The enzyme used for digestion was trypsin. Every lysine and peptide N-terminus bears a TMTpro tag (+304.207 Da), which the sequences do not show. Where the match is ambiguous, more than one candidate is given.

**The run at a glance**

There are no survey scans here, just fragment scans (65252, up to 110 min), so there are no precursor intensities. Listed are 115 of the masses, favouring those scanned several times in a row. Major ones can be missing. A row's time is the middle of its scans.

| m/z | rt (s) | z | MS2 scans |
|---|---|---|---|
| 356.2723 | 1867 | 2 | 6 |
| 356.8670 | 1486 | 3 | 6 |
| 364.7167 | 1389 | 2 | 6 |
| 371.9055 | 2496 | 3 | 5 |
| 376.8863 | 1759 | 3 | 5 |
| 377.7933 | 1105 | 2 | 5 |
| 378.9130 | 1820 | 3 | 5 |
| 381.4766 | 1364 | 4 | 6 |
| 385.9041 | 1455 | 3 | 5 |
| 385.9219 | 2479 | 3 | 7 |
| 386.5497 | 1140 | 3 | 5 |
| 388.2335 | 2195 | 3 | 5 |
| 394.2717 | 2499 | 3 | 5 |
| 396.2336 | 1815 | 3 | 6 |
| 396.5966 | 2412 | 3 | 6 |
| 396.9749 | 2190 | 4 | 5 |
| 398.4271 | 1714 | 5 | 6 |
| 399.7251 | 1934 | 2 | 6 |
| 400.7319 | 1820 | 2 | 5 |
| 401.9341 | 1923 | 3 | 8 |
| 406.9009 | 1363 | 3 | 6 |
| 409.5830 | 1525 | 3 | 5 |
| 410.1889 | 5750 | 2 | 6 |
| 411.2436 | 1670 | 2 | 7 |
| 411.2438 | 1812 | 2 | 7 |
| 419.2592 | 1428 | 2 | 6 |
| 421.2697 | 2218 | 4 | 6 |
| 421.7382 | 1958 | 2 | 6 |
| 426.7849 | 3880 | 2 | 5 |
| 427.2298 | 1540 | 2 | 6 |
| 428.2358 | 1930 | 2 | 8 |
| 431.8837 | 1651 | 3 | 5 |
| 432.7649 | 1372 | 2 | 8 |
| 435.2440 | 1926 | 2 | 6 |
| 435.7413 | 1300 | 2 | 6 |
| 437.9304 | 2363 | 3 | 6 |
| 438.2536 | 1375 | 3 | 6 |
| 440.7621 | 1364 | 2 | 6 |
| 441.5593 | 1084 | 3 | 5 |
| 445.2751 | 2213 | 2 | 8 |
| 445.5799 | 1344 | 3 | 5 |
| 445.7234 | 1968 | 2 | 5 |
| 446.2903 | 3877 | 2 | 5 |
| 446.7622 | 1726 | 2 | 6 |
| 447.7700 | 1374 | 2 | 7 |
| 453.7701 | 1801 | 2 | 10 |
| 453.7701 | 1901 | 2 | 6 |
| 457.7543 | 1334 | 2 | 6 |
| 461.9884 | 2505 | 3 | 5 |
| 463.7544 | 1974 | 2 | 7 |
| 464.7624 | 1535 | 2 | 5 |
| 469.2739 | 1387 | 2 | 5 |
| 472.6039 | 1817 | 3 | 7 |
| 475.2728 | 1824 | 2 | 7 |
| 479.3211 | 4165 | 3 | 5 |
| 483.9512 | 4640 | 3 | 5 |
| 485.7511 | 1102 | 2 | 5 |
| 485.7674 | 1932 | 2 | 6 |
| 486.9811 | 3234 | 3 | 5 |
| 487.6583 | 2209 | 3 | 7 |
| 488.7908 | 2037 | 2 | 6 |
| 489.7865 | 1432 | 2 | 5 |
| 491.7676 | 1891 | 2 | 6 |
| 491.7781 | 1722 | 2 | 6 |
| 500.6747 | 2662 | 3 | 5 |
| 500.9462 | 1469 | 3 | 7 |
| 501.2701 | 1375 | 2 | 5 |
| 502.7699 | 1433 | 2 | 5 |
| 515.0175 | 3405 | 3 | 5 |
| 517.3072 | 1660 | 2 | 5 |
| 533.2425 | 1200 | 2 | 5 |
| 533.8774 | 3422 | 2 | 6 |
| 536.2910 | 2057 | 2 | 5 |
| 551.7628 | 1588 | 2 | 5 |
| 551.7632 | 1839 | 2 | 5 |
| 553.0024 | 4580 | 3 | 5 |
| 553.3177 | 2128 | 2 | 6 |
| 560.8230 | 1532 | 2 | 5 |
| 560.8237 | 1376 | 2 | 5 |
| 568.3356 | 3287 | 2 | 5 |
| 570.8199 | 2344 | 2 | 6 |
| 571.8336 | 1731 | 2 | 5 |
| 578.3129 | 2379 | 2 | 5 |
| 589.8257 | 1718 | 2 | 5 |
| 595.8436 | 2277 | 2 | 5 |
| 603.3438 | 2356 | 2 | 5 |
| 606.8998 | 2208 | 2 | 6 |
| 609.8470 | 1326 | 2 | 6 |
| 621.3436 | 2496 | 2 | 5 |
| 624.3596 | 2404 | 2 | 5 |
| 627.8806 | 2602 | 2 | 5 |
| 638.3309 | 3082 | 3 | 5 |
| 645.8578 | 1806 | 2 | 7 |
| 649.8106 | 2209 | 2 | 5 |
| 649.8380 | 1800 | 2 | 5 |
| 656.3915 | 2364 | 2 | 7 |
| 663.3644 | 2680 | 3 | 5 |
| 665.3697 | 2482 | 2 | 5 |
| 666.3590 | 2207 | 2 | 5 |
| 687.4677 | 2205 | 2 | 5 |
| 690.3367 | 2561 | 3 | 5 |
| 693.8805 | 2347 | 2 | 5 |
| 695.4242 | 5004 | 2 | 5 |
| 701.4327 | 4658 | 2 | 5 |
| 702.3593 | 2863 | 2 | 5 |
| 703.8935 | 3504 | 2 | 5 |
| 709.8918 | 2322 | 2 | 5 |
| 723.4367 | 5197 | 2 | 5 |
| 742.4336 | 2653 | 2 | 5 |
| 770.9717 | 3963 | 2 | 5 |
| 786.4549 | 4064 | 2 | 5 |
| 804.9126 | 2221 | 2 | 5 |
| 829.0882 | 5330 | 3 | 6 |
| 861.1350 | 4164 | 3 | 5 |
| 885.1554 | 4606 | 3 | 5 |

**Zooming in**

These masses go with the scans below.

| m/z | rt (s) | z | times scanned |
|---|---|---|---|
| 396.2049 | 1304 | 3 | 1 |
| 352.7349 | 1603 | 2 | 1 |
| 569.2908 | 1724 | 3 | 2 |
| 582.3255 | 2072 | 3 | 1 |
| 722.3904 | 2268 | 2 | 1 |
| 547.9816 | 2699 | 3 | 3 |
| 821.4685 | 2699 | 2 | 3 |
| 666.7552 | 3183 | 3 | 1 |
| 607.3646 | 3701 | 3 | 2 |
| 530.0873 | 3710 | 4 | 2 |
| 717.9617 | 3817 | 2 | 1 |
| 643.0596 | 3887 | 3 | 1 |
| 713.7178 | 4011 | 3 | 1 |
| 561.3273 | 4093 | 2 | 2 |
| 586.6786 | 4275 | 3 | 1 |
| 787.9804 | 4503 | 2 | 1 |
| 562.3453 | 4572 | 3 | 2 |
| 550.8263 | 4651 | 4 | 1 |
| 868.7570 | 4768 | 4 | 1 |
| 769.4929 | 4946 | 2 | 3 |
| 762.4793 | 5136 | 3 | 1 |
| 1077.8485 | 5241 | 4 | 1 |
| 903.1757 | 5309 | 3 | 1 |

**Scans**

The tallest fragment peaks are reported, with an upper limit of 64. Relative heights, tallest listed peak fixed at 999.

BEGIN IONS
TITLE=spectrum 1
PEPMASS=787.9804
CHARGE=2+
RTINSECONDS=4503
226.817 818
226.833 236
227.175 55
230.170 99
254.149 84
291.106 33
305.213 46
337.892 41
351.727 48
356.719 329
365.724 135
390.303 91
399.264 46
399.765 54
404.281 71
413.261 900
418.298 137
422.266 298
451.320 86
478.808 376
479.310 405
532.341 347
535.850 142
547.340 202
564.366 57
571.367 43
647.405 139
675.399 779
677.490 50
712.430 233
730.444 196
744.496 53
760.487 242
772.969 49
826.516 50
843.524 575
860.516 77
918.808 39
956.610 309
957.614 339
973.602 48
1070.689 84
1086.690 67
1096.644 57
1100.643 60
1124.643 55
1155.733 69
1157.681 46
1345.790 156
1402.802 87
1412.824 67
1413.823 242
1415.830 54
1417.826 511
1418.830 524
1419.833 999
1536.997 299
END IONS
Candidate sequences: unidentified

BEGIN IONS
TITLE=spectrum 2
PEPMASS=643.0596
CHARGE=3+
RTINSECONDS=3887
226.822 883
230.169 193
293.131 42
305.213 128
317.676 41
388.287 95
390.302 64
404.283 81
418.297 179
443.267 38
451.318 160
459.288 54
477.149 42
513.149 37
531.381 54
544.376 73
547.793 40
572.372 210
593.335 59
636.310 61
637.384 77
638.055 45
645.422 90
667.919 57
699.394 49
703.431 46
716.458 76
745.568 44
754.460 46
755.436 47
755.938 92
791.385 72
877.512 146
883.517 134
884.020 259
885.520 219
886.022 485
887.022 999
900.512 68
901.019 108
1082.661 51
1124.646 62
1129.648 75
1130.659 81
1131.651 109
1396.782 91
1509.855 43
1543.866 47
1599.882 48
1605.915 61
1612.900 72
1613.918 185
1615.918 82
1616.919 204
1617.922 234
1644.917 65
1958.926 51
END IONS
Candidate sequences:
#1 LINAEGKATFVR - 0.90
Interpreted peaks:
| m/z | ion |
|---|---|
| 418.297 | b_1 |
| 305.213 | intact tag |
| 1396.782 | y_10 |
| 645.422 | b_3 |
| 637.384 | prec-NH3(3+) |
| 716.458 | b_4 |
| 390.302 | a_1 |
| 593.335 | y_5 |
| 667.919 | b_7(2+) |
| 531.381 | b_2 |
| 1082.661 | y_7 |
| 755.436 | y_11(2+) |
| 703.431 | b_8(2+) |
| 1509.855 | y_11 |

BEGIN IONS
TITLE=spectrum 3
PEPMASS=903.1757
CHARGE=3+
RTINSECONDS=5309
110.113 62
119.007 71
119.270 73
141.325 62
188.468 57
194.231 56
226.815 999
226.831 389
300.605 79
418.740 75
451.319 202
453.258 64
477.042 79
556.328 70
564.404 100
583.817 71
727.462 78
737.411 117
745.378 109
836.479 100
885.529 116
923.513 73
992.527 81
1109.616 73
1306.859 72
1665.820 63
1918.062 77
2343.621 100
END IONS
Candidate sequences:
#1 VDAFVSSVGTGGTLAGVSAYLK - 0.90
Interpreted peaks:
| m/z | ion |
|---|---|
| 451.319 | y_1 |
| 737.411 | b_4 |
| 885.529 | y_5 |
| 836.479 | b_5 |
| 564.404 | y_2 |
| 992.527 | b_7-H2O |
| 727.462 | y_3 |
| 923.513 | b_6 |
| 1109.616 | b_8 |

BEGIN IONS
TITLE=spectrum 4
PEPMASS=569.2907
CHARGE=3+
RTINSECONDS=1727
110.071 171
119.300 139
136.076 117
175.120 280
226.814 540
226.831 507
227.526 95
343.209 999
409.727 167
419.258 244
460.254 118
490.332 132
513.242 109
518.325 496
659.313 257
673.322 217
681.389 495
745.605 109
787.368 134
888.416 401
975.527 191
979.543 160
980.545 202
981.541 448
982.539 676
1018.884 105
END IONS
Candidate sequences:
#1 NVYHTQNSDPAR - 0.99
Interpreted peaks:
| m/z | ion |
|---|---|
| 343.209 | y_3 |
| 518.325 | b_2 |
| 681.389 | b_3 |
| 888.416 | y_8 |
| 175.120 | y_1 |
| 659.313 | y_6 |
| 419.258 | b_1 |
| 673.322 | b_9-H2O(2+) |
| 110.071 | immonium H |
| 409.727 | b_4(2+) |
| 787.368 | y_7 |
| 490.332 | a_2 |
| 460.254 | b_5(2+) |
| 136.076 | immonium Y |
| 513.242 | y_9(2+) |

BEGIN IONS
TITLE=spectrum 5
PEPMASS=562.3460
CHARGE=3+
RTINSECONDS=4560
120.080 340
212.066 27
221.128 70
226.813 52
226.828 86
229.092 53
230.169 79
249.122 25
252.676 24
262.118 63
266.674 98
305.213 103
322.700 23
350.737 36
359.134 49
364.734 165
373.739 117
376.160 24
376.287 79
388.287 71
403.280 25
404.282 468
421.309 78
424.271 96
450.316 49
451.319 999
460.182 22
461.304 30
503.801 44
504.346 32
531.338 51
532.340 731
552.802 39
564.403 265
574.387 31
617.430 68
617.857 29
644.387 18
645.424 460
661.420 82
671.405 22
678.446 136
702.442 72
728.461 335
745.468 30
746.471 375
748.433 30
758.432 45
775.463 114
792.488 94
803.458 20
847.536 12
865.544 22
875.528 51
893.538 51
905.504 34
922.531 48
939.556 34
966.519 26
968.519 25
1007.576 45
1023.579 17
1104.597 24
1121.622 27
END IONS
Candidate sequences:
#1 VQLTFNNLK - 0.85
#2 VQITFNNLK - 0.10
Interpreted peaks, assuming the first:
| m/z | ion |
|---|---|
| 451.319 | y_1 |
| 532.340 | b_2 |
| 404.282 | b_1 |
| 645.424 | b_3 |
| 746.471 | b_4 |
| 120.080 | immonium F |
| 728.461 | b_4-H2O |
| 564.403 | y_2 |
| 678.446 | y_3 |
| 775.463 | y_4-NH3 |
| 305.213 | intact tag |
| 792.488 | y_4 |
| 661.420 | y_3-NH3 |
| 376.287 | a_1 |
| 221.128 | internal-TF-CO |
| 617.430 | a_3 |
| 262.118 | internal-FN |
| 229.092 | internal-NN |
| 893.538 | b_5 |
| 875.528 | b_5-H2O |
| 922.531 | y_5-NH3 |
| 1007.576 | b_6 |
| 939.556 | y_5 |
| 504.346 | a_2 |
| 1121.622 | b_7 |
| 249.122 | internal-TF |
| 376.160 | internal-FNN |
| 1104.597 | b_7-NH3 |
| 865.544 | a_5 |
| 1023.579 | y_6-NH3 |

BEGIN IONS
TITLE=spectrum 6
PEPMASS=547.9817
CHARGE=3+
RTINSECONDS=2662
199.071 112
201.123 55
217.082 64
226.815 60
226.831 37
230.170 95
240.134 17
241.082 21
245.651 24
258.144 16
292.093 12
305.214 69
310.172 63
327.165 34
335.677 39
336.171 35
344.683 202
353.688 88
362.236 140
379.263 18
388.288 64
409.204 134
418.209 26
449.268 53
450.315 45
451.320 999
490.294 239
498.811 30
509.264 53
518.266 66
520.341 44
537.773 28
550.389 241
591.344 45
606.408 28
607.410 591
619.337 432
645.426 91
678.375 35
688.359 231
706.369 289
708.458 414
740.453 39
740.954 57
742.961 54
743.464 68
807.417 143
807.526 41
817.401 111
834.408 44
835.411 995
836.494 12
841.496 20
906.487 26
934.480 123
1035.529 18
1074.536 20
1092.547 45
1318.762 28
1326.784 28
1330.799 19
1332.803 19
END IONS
Candidate sequences:
#1 GQESEVTGVK - 0.99
Interpreted peaks:
| m/z | ion |
|---|---|
| 451.320 | y_1 |
| 835.411 | b_5 |
| 607.410 | y_3 |
| 619.337 | b_3 |
| 708.458 | y_4 |
| 706.369 | b_4 |
| 550.389 | y_2 |
| 490.294 | b_2 |
| 688.359 | b_4-H2O |
| 807.417 | a_5 |
| 362.236 | b_1 |
| 934.480 | b_6 |
| 199.071 | internal-ES-H2O |
| 817.401 | b_5-H2O |
| 305.214 | intact tag |
| 217.082 | internal-ES |
| 201.123 | internal-VT |
| 591.344 | a_3 |
| 1092.547 | b_8 |
| 807.526 | y_5 |
| 678.375 | a_4 |
| 906.487 | a_6 |
| 1074.536 | b_8-H2O |
| 1035.529 | b_7 |
| 240.134 | internal-VTG-H2O |
| 258.144 | internal-VTG |

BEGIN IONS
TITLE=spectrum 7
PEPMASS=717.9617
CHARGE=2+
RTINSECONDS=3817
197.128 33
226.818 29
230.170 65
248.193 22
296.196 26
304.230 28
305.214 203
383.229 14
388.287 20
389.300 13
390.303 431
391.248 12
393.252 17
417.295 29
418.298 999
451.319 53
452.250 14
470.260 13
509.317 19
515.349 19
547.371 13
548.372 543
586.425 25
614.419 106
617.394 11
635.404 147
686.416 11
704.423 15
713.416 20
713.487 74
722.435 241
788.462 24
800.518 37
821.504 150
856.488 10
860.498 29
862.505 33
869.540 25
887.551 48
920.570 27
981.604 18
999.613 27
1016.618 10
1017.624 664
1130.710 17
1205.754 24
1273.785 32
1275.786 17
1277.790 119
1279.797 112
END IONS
Candidate sequences:
#1 IPVVSSPK - 0.99
Interpreted peaks:
| m/z | ion |
|---|---|
| 418.298 | b_1 |
| 1017.624 | y_7 |
| 548.372 | y_2 |
| 390.303 | a_1 |
| 722.435 | y_4 |
| 305.214 | intact tag |
| 821.504 | y_5 |
| 635.404 | y_3 |
| 614.419 | b_3 |
| 713.487 | b_4 |
| 451.319 | y_1 |
| 887.551 | b_6 |
| 800.518 | b_5 |
| 197.128 | internal-PV |
| 920.570 | y_6 |
| 999.613 | y_7-H2O |
| 296.196 | internal-PVV |
| 586.425 | a_3 |
| 869.540 | b_6-H2O |
| 515.349 | b_2 |
| 509.317 | y_7(2+) |
| 704.423 | y_4-H2O |
| 383.229 | internal-PVVS |
| 470.260 | internal-PVVSS |
| 617.394 | y_3-H2O |

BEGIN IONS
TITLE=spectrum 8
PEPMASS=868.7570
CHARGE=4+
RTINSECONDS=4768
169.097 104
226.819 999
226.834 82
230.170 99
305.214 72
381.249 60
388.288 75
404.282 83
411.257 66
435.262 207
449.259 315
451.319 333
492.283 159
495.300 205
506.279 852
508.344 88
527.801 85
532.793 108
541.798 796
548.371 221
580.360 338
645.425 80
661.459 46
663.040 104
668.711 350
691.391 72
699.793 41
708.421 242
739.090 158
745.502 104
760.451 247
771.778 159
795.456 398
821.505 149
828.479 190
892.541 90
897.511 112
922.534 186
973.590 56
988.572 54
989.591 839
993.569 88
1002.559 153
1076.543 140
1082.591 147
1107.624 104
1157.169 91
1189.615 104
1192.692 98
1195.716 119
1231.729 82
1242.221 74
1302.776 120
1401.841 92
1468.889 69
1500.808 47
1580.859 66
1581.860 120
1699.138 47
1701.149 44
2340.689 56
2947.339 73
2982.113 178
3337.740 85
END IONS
Candidate sequences:
#1 VIQDHNAPGSTFKPLVAVPALQEK - 0.99
Interpreted peaks:
| m/z | ion |
|---|---|
| 506.279 | b_6(2+) |
| 989.591 | y_6 |
| 541.798 | b_7(2+) |
| 795.456 | b_17(3+) |
| 668.711 | b_13(3+) |
| 580.360 | y_2 |
| 451.319 | y_1 |
| 449.259 | b_5(2+) |
| 760.451 | b_4 |
| 708.421 | y_3 |
| 495.300 | y_6(2+) |
| 828.479 | b_18(3+) |
| 922.534 | internal-PGSTFK |
| 771.778 | b_16(3+) |
| 1002.559 | b_13(2+) |
| 821.505 | y_4 |
| 1082.591 | b_7 |
| 1195.716 | y_17(2+) |
| 897.511 | b_5 |
| 532.793 | b_7-H2O(2+) |
| 169.097 | internal-AP |
| 1107.624 | b_15(2+) |
| 1192.692 | b_17(2+) |
| 1157.169 | b_16(2+) |
| 892.541 | y_5 |
| 404.282 | b_1 |
| 645.425 | b_3 |
| 1242.221 | b_18(2+) |
| 305.214 | intact tag |
| 691.391 | y_3-NH3 |
| 411.257 | y_4(2+) |
| 381.249 | internal-PLVA |

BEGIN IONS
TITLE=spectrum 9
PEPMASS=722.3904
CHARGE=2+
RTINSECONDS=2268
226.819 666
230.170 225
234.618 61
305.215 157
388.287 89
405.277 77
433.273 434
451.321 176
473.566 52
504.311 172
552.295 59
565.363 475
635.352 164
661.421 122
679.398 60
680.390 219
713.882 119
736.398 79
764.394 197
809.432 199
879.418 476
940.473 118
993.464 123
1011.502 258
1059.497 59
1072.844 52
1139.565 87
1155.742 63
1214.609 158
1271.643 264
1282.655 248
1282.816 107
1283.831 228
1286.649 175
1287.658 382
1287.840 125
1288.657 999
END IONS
Candidate sequences:
#1 QAMEDNK - 0.99
Interpreted peaks:
| m/z | ion |
|---|---|
| 879.418 | b_5 |
| 565.363 | y_2 |
| 433.273 | b_1 |
| 1011.502 | y_6 |
| 680.390 | y_3 |
| 809.432 | y_4 |
| 764.394 | b_4 |
| 451.321 | y_1 |
| 504.311 | b_2 |
| 635.352 | b_3 |
| 305.215 | intact tag |
| 993.464 | b_6 |
| 713.882 | prec-NH3(2+) |
| 940.473 | y_5 |
| 736.398 | a_4 |
| 405.277 | a_1 |

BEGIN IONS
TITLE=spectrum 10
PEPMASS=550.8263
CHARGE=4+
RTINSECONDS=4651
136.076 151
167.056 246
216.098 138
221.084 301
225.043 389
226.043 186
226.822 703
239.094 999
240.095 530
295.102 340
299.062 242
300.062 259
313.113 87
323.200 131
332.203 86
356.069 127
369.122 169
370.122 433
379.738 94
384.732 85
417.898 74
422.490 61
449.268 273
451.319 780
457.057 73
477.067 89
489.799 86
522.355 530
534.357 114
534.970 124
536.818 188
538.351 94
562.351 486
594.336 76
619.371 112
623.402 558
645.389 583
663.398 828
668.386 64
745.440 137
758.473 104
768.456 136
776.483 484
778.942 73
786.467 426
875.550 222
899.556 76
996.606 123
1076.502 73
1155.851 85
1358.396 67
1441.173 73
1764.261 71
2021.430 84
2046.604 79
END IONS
Candidate sequences:
#1 SGLTIVNTNPLYTAK - 0.99
Interpreted peaks:
| m/z | ion |
|---|---|
| 663.398 | b_4 |
| 451.319 | y_1 |
| 645.389 | b_4-H2O |
| 623.402 | y_3 |
| 522.355 | y_2 |
| 562.351 | b_3 |
| 776.483 | b_5 |
| 786.467 | y_4 |
| 449.268 | b_2 |
| 875.550 | b_6 |
| 136.076 | immonium Y |
| 216.098 | internal-NT |
| 768.456 | y_4-H2O |
| 996.606 | y_6 |
| 534.357 | a_3 |
| 758.473 | b_5-H2O |
| 489.799 | y_6-H2O(2+) |
| 384.732 | y_4-H2O(2+) |
| 899.556 | y_5 |

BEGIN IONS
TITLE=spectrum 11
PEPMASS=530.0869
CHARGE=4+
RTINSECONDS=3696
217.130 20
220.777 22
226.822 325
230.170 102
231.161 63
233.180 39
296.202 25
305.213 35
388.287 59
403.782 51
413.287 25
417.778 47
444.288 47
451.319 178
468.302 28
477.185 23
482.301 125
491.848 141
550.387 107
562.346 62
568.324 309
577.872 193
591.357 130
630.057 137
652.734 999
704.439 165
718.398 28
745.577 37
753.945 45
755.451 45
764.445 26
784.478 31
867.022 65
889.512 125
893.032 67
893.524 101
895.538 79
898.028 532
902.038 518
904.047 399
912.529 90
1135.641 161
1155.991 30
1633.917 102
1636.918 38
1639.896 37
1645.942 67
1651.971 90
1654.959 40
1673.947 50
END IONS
Candidate sequences:
#1 RFLLEGDKVK - 0.99
Interpreted peaks:
| m/z | ion |
|---|---|
| 568.324 | b_7(2+) |
| 577.872 | y_5(2+) |
| 451.319 | y_1 |
| 704.439 | b_3-NH3 |
| 1135.641 | b_7 |
| 491.848 | y_3(2+) |
| 591.357 | b_2-NH3 |
| 482.301 | b_5(2+) |
| 550.387 | y_2 |
| 231.161 | b_1(2+) |
| 417.778 | b_4(2+) |
| 305.213 | intact tag |
| 784.478 | b_8(2+) |

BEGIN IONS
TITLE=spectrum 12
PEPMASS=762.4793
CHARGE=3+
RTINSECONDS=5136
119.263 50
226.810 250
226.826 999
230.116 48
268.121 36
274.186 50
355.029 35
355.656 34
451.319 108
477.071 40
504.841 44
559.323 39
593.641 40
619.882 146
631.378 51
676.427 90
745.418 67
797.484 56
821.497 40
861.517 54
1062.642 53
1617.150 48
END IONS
Candidate sequences:
#1 KTGITELLEQIK - 0.99
Interpreted peaks:
| m/z | ion |
|---|---|
| 619.882 | b_6(2+) |
| 451.319 | y_1 |
| 676.427 | b_7(2+) |
| 797.484 | b_9(2+) |
| 861.517 | b_10(2+) |
| 504.841 | b_4(2+) |
| 821.497 | y_4 |

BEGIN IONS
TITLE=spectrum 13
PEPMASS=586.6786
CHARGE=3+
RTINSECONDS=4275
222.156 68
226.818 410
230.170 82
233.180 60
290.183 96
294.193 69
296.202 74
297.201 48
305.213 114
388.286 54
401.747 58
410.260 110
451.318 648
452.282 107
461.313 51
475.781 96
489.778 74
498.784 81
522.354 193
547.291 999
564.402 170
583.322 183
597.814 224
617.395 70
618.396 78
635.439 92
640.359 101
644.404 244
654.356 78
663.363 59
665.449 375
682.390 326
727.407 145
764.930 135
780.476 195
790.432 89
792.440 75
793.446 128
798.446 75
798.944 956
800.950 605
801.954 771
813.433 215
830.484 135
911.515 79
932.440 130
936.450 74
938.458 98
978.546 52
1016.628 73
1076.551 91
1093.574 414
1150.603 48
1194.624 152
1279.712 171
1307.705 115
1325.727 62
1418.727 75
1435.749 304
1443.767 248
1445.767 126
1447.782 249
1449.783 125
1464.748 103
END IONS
Candidate sequences:
#1 RLSWMDTIK - 0.99
Interpreted peaks:
| m/z | ion |
|---|---|
| 547.291 | b_6(2+) |
| 451.318 | y_1 |
| 1093.574 | b_6 |
| 665.449 | y_3 |
| 644.404 | b_3-NH3 |
| 597.814 | b_7(2+) |
| 780.476 | y_4 |
| 1279.712 | a_8 |
| 564.402 | y_2 |
| 1194.624 | b_7 |
| 830.484 | b_4-NH3 |
| 1307.705 | b_8 |
| 305.213 | intact tag |
| 640.359 | y_8-H2O(2+) |
| 1076.551 | b_6-NH3 |
| 911.515 | y_5 |
| 654.356 | b_8(2+) |
| 489.778 | b_5(2+) |
| 978.546 | b_5 |
| 461.313 | b_1 |

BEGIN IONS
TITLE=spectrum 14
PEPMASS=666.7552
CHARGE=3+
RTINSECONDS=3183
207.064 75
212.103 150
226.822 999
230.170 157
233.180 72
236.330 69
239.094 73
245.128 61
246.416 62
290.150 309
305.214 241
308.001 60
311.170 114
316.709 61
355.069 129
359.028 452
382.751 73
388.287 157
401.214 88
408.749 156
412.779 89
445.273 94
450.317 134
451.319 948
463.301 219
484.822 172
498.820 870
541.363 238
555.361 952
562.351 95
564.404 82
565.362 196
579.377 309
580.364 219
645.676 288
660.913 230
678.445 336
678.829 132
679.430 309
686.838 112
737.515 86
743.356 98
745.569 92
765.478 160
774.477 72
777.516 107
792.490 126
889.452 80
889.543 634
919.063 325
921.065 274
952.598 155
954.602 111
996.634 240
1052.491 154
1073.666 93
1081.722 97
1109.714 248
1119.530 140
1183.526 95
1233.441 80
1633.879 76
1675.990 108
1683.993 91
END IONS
Candidate sequences:
#1 KSTALPNVQK - 0.99
Interpreted peaks:
| m/z | ion |
|---|---|
| 555.361 | b_5(2+) |
| 451.319 | y_1 |
| 498.820 | b_4(2+) |
| 889.543 | y_5 |
| 678.445 | y_3 |
| 579.377 | y_2 |
| 1109.714 | b_5 |
| 305.214 | intact tag |
| 996.634 | b_4 |
| 660.913 | b_7(2+) |
| 463.301 | b_3(2+) |
| 212.103 | internal-PN |
| 792.490 | y_4 |
| 311.170 | internal-PNV |
| 1081.722 | a_5 |
| 562.351 | y_2-NH3 |
| 445.273 | y_5(2+) |
| 1073.666 | y_7 |
| 412.779 | b_2(2+) |
| 737.515 | b_1 |
| 774.477 | b_9(2+) |

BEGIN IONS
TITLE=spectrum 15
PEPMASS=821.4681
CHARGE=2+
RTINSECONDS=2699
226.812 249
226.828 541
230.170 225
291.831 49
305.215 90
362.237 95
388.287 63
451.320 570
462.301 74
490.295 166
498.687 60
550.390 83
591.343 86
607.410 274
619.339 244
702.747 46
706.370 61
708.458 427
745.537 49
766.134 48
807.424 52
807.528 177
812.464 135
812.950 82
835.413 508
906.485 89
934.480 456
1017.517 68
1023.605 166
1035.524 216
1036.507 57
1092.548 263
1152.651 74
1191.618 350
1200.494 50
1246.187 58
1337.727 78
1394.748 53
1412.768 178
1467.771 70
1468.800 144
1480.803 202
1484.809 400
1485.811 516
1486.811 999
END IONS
Same neutral mass as scan 6, at another charge. Shared peaks include that scan's b_6, b_7, b_8, y_1, y_2, y_3, y_4 and y_5.
Candidate sequences:
#1 GQESEVTGVK - 0.99
Interpreted peaks:
| m/z | ion |
|---|---|
| 451.320 | y_1 |
| 835.413 | b_5 |
| 934.480 | b_6 |
| 708.458 | y_4 |
| 1191.618 | b_9 |
| 607.410 | y_3 |
| 1092.548 | b_8 |
| 619.339 | b_3 |
| 1035.524 | b_7 |
| 807.528 | y_5 |
| 490.295 | b_2 |
| 1023.605 | y_7 |
| 812.464 | prec-H2O(2+) |
| 362.237 | b_1 |
| 305.215 | intact tag |
| 906.485 | a_6 |
| 591.343 | a_3 |
| 550.390 | y_2 |
| 812.950 | prec-NH3(2+) |
| 462.301 | a_2 |
| 1152.651 | y_8 |
| 1017.517 | b_7-H2O |
| 706.370 | b_4 |

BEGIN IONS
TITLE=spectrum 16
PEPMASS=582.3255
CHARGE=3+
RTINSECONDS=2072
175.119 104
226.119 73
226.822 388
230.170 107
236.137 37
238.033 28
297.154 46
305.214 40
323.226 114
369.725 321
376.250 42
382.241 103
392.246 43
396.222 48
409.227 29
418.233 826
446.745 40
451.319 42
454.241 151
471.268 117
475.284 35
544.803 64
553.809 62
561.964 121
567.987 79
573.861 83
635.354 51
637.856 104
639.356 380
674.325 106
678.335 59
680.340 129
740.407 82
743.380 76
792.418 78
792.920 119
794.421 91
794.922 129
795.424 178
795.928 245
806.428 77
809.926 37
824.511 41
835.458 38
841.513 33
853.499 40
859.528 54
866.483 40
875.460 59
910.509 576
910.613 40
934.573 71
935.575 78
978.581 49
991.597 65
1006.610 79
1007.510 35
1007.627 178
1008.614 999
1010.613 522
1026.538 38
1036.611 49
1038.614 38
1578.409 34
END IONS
Candidate sequences:
#1 RSATN[Deamidated]GLTPAPQAR - 0.75
Interpreted peaks:
| m/z | ion |
|---|---|
| 418.233 | b_5(2+) |
| 910.509 | y_9 |
| 639.356 | y_6 |
| 454.241 | y_4-NH3 |
| 471.268 | y_4 |
| 637.856 | b_10(2+) |
| 175.119 | y_1 |
| 740.407 | y_7 |
| 544.803 | b_8-H2O(2+) |
| 553.809 | b_8(2+) |
| 875.460 | b_6-NH3 |
| 297.154 | internal-APQ |
| 305.214 | intact tag |
| 446.745 | b_6(2+) |
| 835.458 | b_5 |
| 236.137 | y_4(2+) |
| 409.227 | b_5-H2O(2+) |

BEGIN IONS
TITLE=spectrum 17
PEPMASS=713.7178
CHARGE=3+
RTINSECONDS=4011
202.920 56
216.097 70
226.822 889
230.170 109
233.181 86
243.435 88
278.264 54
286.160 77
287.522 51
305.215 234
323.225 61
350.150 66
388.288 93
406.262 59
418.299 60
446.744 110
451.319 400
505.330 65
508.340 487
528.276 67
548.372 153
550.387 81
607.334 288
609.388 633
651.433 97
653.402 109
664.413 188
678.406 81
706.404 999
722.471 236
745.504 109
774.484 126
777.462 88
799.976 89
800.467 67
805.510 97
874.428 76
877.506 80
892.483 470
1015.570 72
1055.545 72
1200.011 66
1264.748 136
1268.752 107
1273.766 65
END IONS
Candidate sequences:
#1 NSTVWYSQM[Oxidation]LTGK - 0.99
Interpreted peaks:
| m/z | ion |
|---|---|
| 706.404 | b_4 |
| 609.388 | y_3 |
| 508.340 | y_2 |
| 892.483 | b_5 |
| 451.319 | y_1 |
| 607.334 | b_3 |
| 722.471 | y_4 |
| 305.215 | intact tag |
| 805.510 | y_5-CH4SO |
| 678.406 | a_4 |
| 1055.545 | b_6 |
| 216.097 | internal-SQ |
| 350.150 | internal-WY |

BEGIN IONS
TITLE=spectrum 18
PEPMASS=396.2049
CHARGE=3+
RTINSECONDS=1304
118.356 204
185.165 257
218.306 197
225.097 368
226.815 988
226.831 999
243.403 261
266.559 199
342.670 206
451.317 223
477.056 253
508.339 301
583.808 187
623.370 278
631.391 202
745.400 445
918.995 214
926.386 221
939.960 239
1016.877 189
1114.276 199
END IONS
Candidate sequences: unidentified

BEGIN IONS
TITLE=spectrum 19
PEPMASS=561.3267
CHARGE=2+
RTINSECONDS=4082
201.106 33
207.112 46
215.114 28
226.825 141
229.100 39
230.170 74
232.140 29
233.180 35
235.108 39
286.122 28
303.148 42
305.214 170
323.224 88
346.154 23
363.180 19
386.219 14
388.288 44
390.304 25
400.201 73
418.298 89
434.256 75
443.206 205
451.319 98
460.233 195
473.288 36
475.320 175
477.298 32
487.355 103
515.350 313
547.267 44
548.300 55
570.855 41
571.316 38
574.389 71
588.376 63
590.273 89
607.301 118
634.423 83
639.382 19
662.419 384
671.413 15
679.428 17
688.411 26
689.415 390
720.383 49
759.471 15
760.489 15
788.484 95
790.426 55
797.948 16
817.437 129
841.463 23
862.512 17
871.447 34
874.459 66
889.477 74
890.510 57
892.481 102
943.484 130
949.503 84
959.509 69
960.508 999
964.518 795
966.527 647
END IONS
Candidate sequences:
#1 PIFPMGR - 0.98
Interpreted peaks:
| m/z | ion |
|---|---|
| 662.419 | b_3 |
| 515.350 | b_2 |
| 443.206 | y_4-NH3 |
| 460.233 | y_4 |
| 305.214 | intact tag |
| 607.301 | y_5 |
| 487.355 | a_2 |
| 590.273 | y_5-NH3 |
| 634.423 | a_3 |
| 890.510 | b_5 |
| 720.383 | y_6 |
| 232.140 | y_2 |
| 286.122 | internal-PMG |
| 215.114 | y_2-NH3 |
| 346.154 | y_3-NH3 |
| 363.180 | y_3 |
| 862.512 | a_5 |
| 759.471 | b_4 |

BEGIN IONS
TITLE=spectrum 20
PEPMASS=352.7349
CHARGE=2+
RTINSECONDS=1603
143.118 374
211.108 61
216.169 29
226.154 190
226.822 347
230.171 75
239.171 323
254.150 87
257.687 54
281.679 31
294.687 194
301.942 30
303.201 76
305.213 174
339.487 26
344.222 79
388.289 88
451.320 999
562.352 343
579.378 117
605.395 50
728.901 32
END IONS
Candidate sequences: no reliable match

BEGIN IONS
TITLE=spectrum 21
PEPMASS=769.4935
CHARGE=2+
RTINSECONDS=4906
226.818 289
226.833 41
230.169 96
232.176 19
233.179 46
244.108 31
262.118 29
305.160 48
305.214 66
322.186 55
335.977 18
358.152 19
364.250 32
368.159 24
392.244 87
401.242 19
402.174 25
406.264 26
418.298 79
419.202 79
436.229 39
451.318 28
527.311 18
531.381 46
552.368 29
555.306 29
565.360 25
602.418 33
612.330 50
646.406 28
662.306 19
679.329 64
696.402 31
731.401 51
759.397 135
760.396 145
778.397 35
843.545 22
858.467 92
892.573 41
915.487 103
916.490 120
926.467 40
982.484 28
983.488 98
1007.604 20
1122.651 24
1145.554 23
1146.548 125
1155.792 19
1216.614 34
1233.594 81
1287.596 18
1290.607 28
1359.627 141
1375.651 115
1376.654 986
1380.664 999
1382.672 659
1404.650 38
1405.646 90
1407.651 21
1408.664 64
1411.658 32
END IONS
Candidate sequences:
#1 LLDNLLTK - 0.90
Interpreted peaks:
| m/z | ion |
|---|---|
| 418.298 | b_1 |
| 305.214 | intact tag |
| 531.381 | b_2 |
| 892.573 | y_5 |
| 552.368 | y_2 |
| 646.406 | b_3 |
| 451.318 | y_1 |
| 1007.604 | y_6 |
Probably mixed in: SYGFVGWNFR [z=2] - y_2 322.186, y_3 436.229, b_2 555.306, b_3 612.330, y_5 679.329, b_4 759.397, y_6 778.397, b_5 858.467, b_6 915.487, y_8 982.484, y_9 1145.554

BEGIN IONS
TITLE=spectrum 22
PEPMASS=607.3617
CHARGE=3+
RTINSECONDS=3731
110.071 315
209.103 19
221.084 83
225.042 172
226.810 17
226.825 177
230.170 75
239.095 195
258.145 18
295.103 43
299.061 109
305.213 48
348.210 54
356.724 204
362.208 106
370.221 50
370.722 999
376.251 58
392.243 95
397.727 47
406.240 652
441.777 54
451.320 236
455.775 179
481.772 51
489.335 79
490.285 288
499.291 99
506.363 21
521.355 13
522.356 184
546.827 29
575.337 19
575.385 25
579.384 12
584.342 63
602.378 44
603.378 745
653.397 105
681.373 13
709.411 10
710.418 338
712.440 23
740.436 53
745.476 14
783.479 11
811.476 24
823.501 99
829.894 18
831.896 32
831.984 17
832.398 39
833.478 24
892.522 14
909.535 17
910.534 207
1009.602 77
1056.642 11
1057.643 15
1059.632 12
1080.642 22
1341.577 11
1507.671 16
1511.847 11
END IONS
Candidate sequences:
#1 ALNHAVSLGMAK - 0.99
Interpreted peaks:
| m/z | ion |
|---|---|
| 370.722 | b_4(2+) |
| 603.378 | b_3 |
| 406.240 | b_5(2+) |
| 710.418 | y_4 |
| 110.071 | immonium H |
| 490.285 | b_7-H2O(2+) |
| 451.320 | y_1 |
| 910.534 | b_6 |
| 522.356 | y_2 |
| 455.775 | b_6(2+) |
| 362.208 | b_4-NH3(2+) |
| 653.397 | y_3 |
| 823.501 | y_5 |
| 499.291 | b_7(2+) |
| 489.335 | b_2 |
| 1009.602 | y_7 |
| 584.342 | b_9(2+) |
| 376.251 | b_1 |
| 740.436 | b_4 |
| 305.213 | intact tag |
| 397.727 | b_5-NH3(2+) |
| 546.827 | b_8-H2O(2+) |
| 575.385 | a_3 |
| 811.476 | b_5 |
| 712.440 | a_4 |
| 1080.642 | y_8 |
| 575.337 | b_9-H2O(2+) |
| 209.103 | internal-HA |
| 258.145 | internal-AVS |
| 783.479 | a_5 |

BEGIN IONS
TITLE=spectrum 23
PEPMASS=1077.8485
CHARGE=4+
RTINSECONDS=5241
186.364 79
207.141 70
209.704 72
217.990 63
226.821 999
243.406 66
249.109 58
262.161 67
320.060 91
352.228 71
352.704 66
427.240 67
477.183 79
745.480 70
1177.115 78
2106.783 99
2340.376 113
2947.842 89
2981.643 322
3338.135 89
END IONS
Candidate sequences: not identified

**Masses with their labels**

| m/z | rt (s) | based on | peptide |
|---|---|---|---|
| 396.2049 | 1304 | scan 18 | not assigned |
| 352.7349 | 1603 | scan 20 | not assigned |
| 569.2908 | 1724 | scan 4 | NVYHTQNSDPAR |
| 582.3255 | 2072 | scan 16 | RSATN[Deamidated]GLTPAPQAR (uncertain) |
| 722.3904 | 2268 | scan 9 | QAMEDNK |
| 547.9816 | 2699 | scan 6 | GQESEVTGVK |
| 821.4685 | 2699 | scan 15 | GQESEVTGVK |
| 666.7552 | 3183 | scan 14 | KSTALPNVQK |
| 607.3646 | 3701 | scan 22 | ALNHAVSLGMAK |
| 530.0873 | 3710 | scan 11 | RFLLEGDKVK |
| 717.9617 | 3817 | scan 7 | IPVVSSPK |
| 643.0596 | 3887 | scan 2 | LINAEGKATFVR |
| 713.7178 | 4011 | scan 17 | NSTVWYSQM[Oxidation]LTGK |
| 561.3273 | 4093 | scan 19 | PIFPMGR |
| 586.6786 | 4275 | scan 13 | RLSWMDTIK |
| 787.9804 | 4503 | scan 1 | not assigned |
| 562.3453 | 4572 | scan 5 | VQLTFNNLK |
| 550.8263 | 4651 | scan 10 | SGLTIVNTNPLYTAK |
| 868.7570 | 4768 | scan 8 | VIQDHNAPGSTFKPLVAVPALQEK |
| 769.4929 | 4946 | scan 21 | LLDNLLTK |
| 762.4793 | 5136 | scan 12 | KTGITELLEQIK |
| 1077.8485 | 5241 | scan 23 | not assigned |
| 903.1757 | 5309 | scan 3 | VDAFVSSVGTGGTLAGVSAYLK |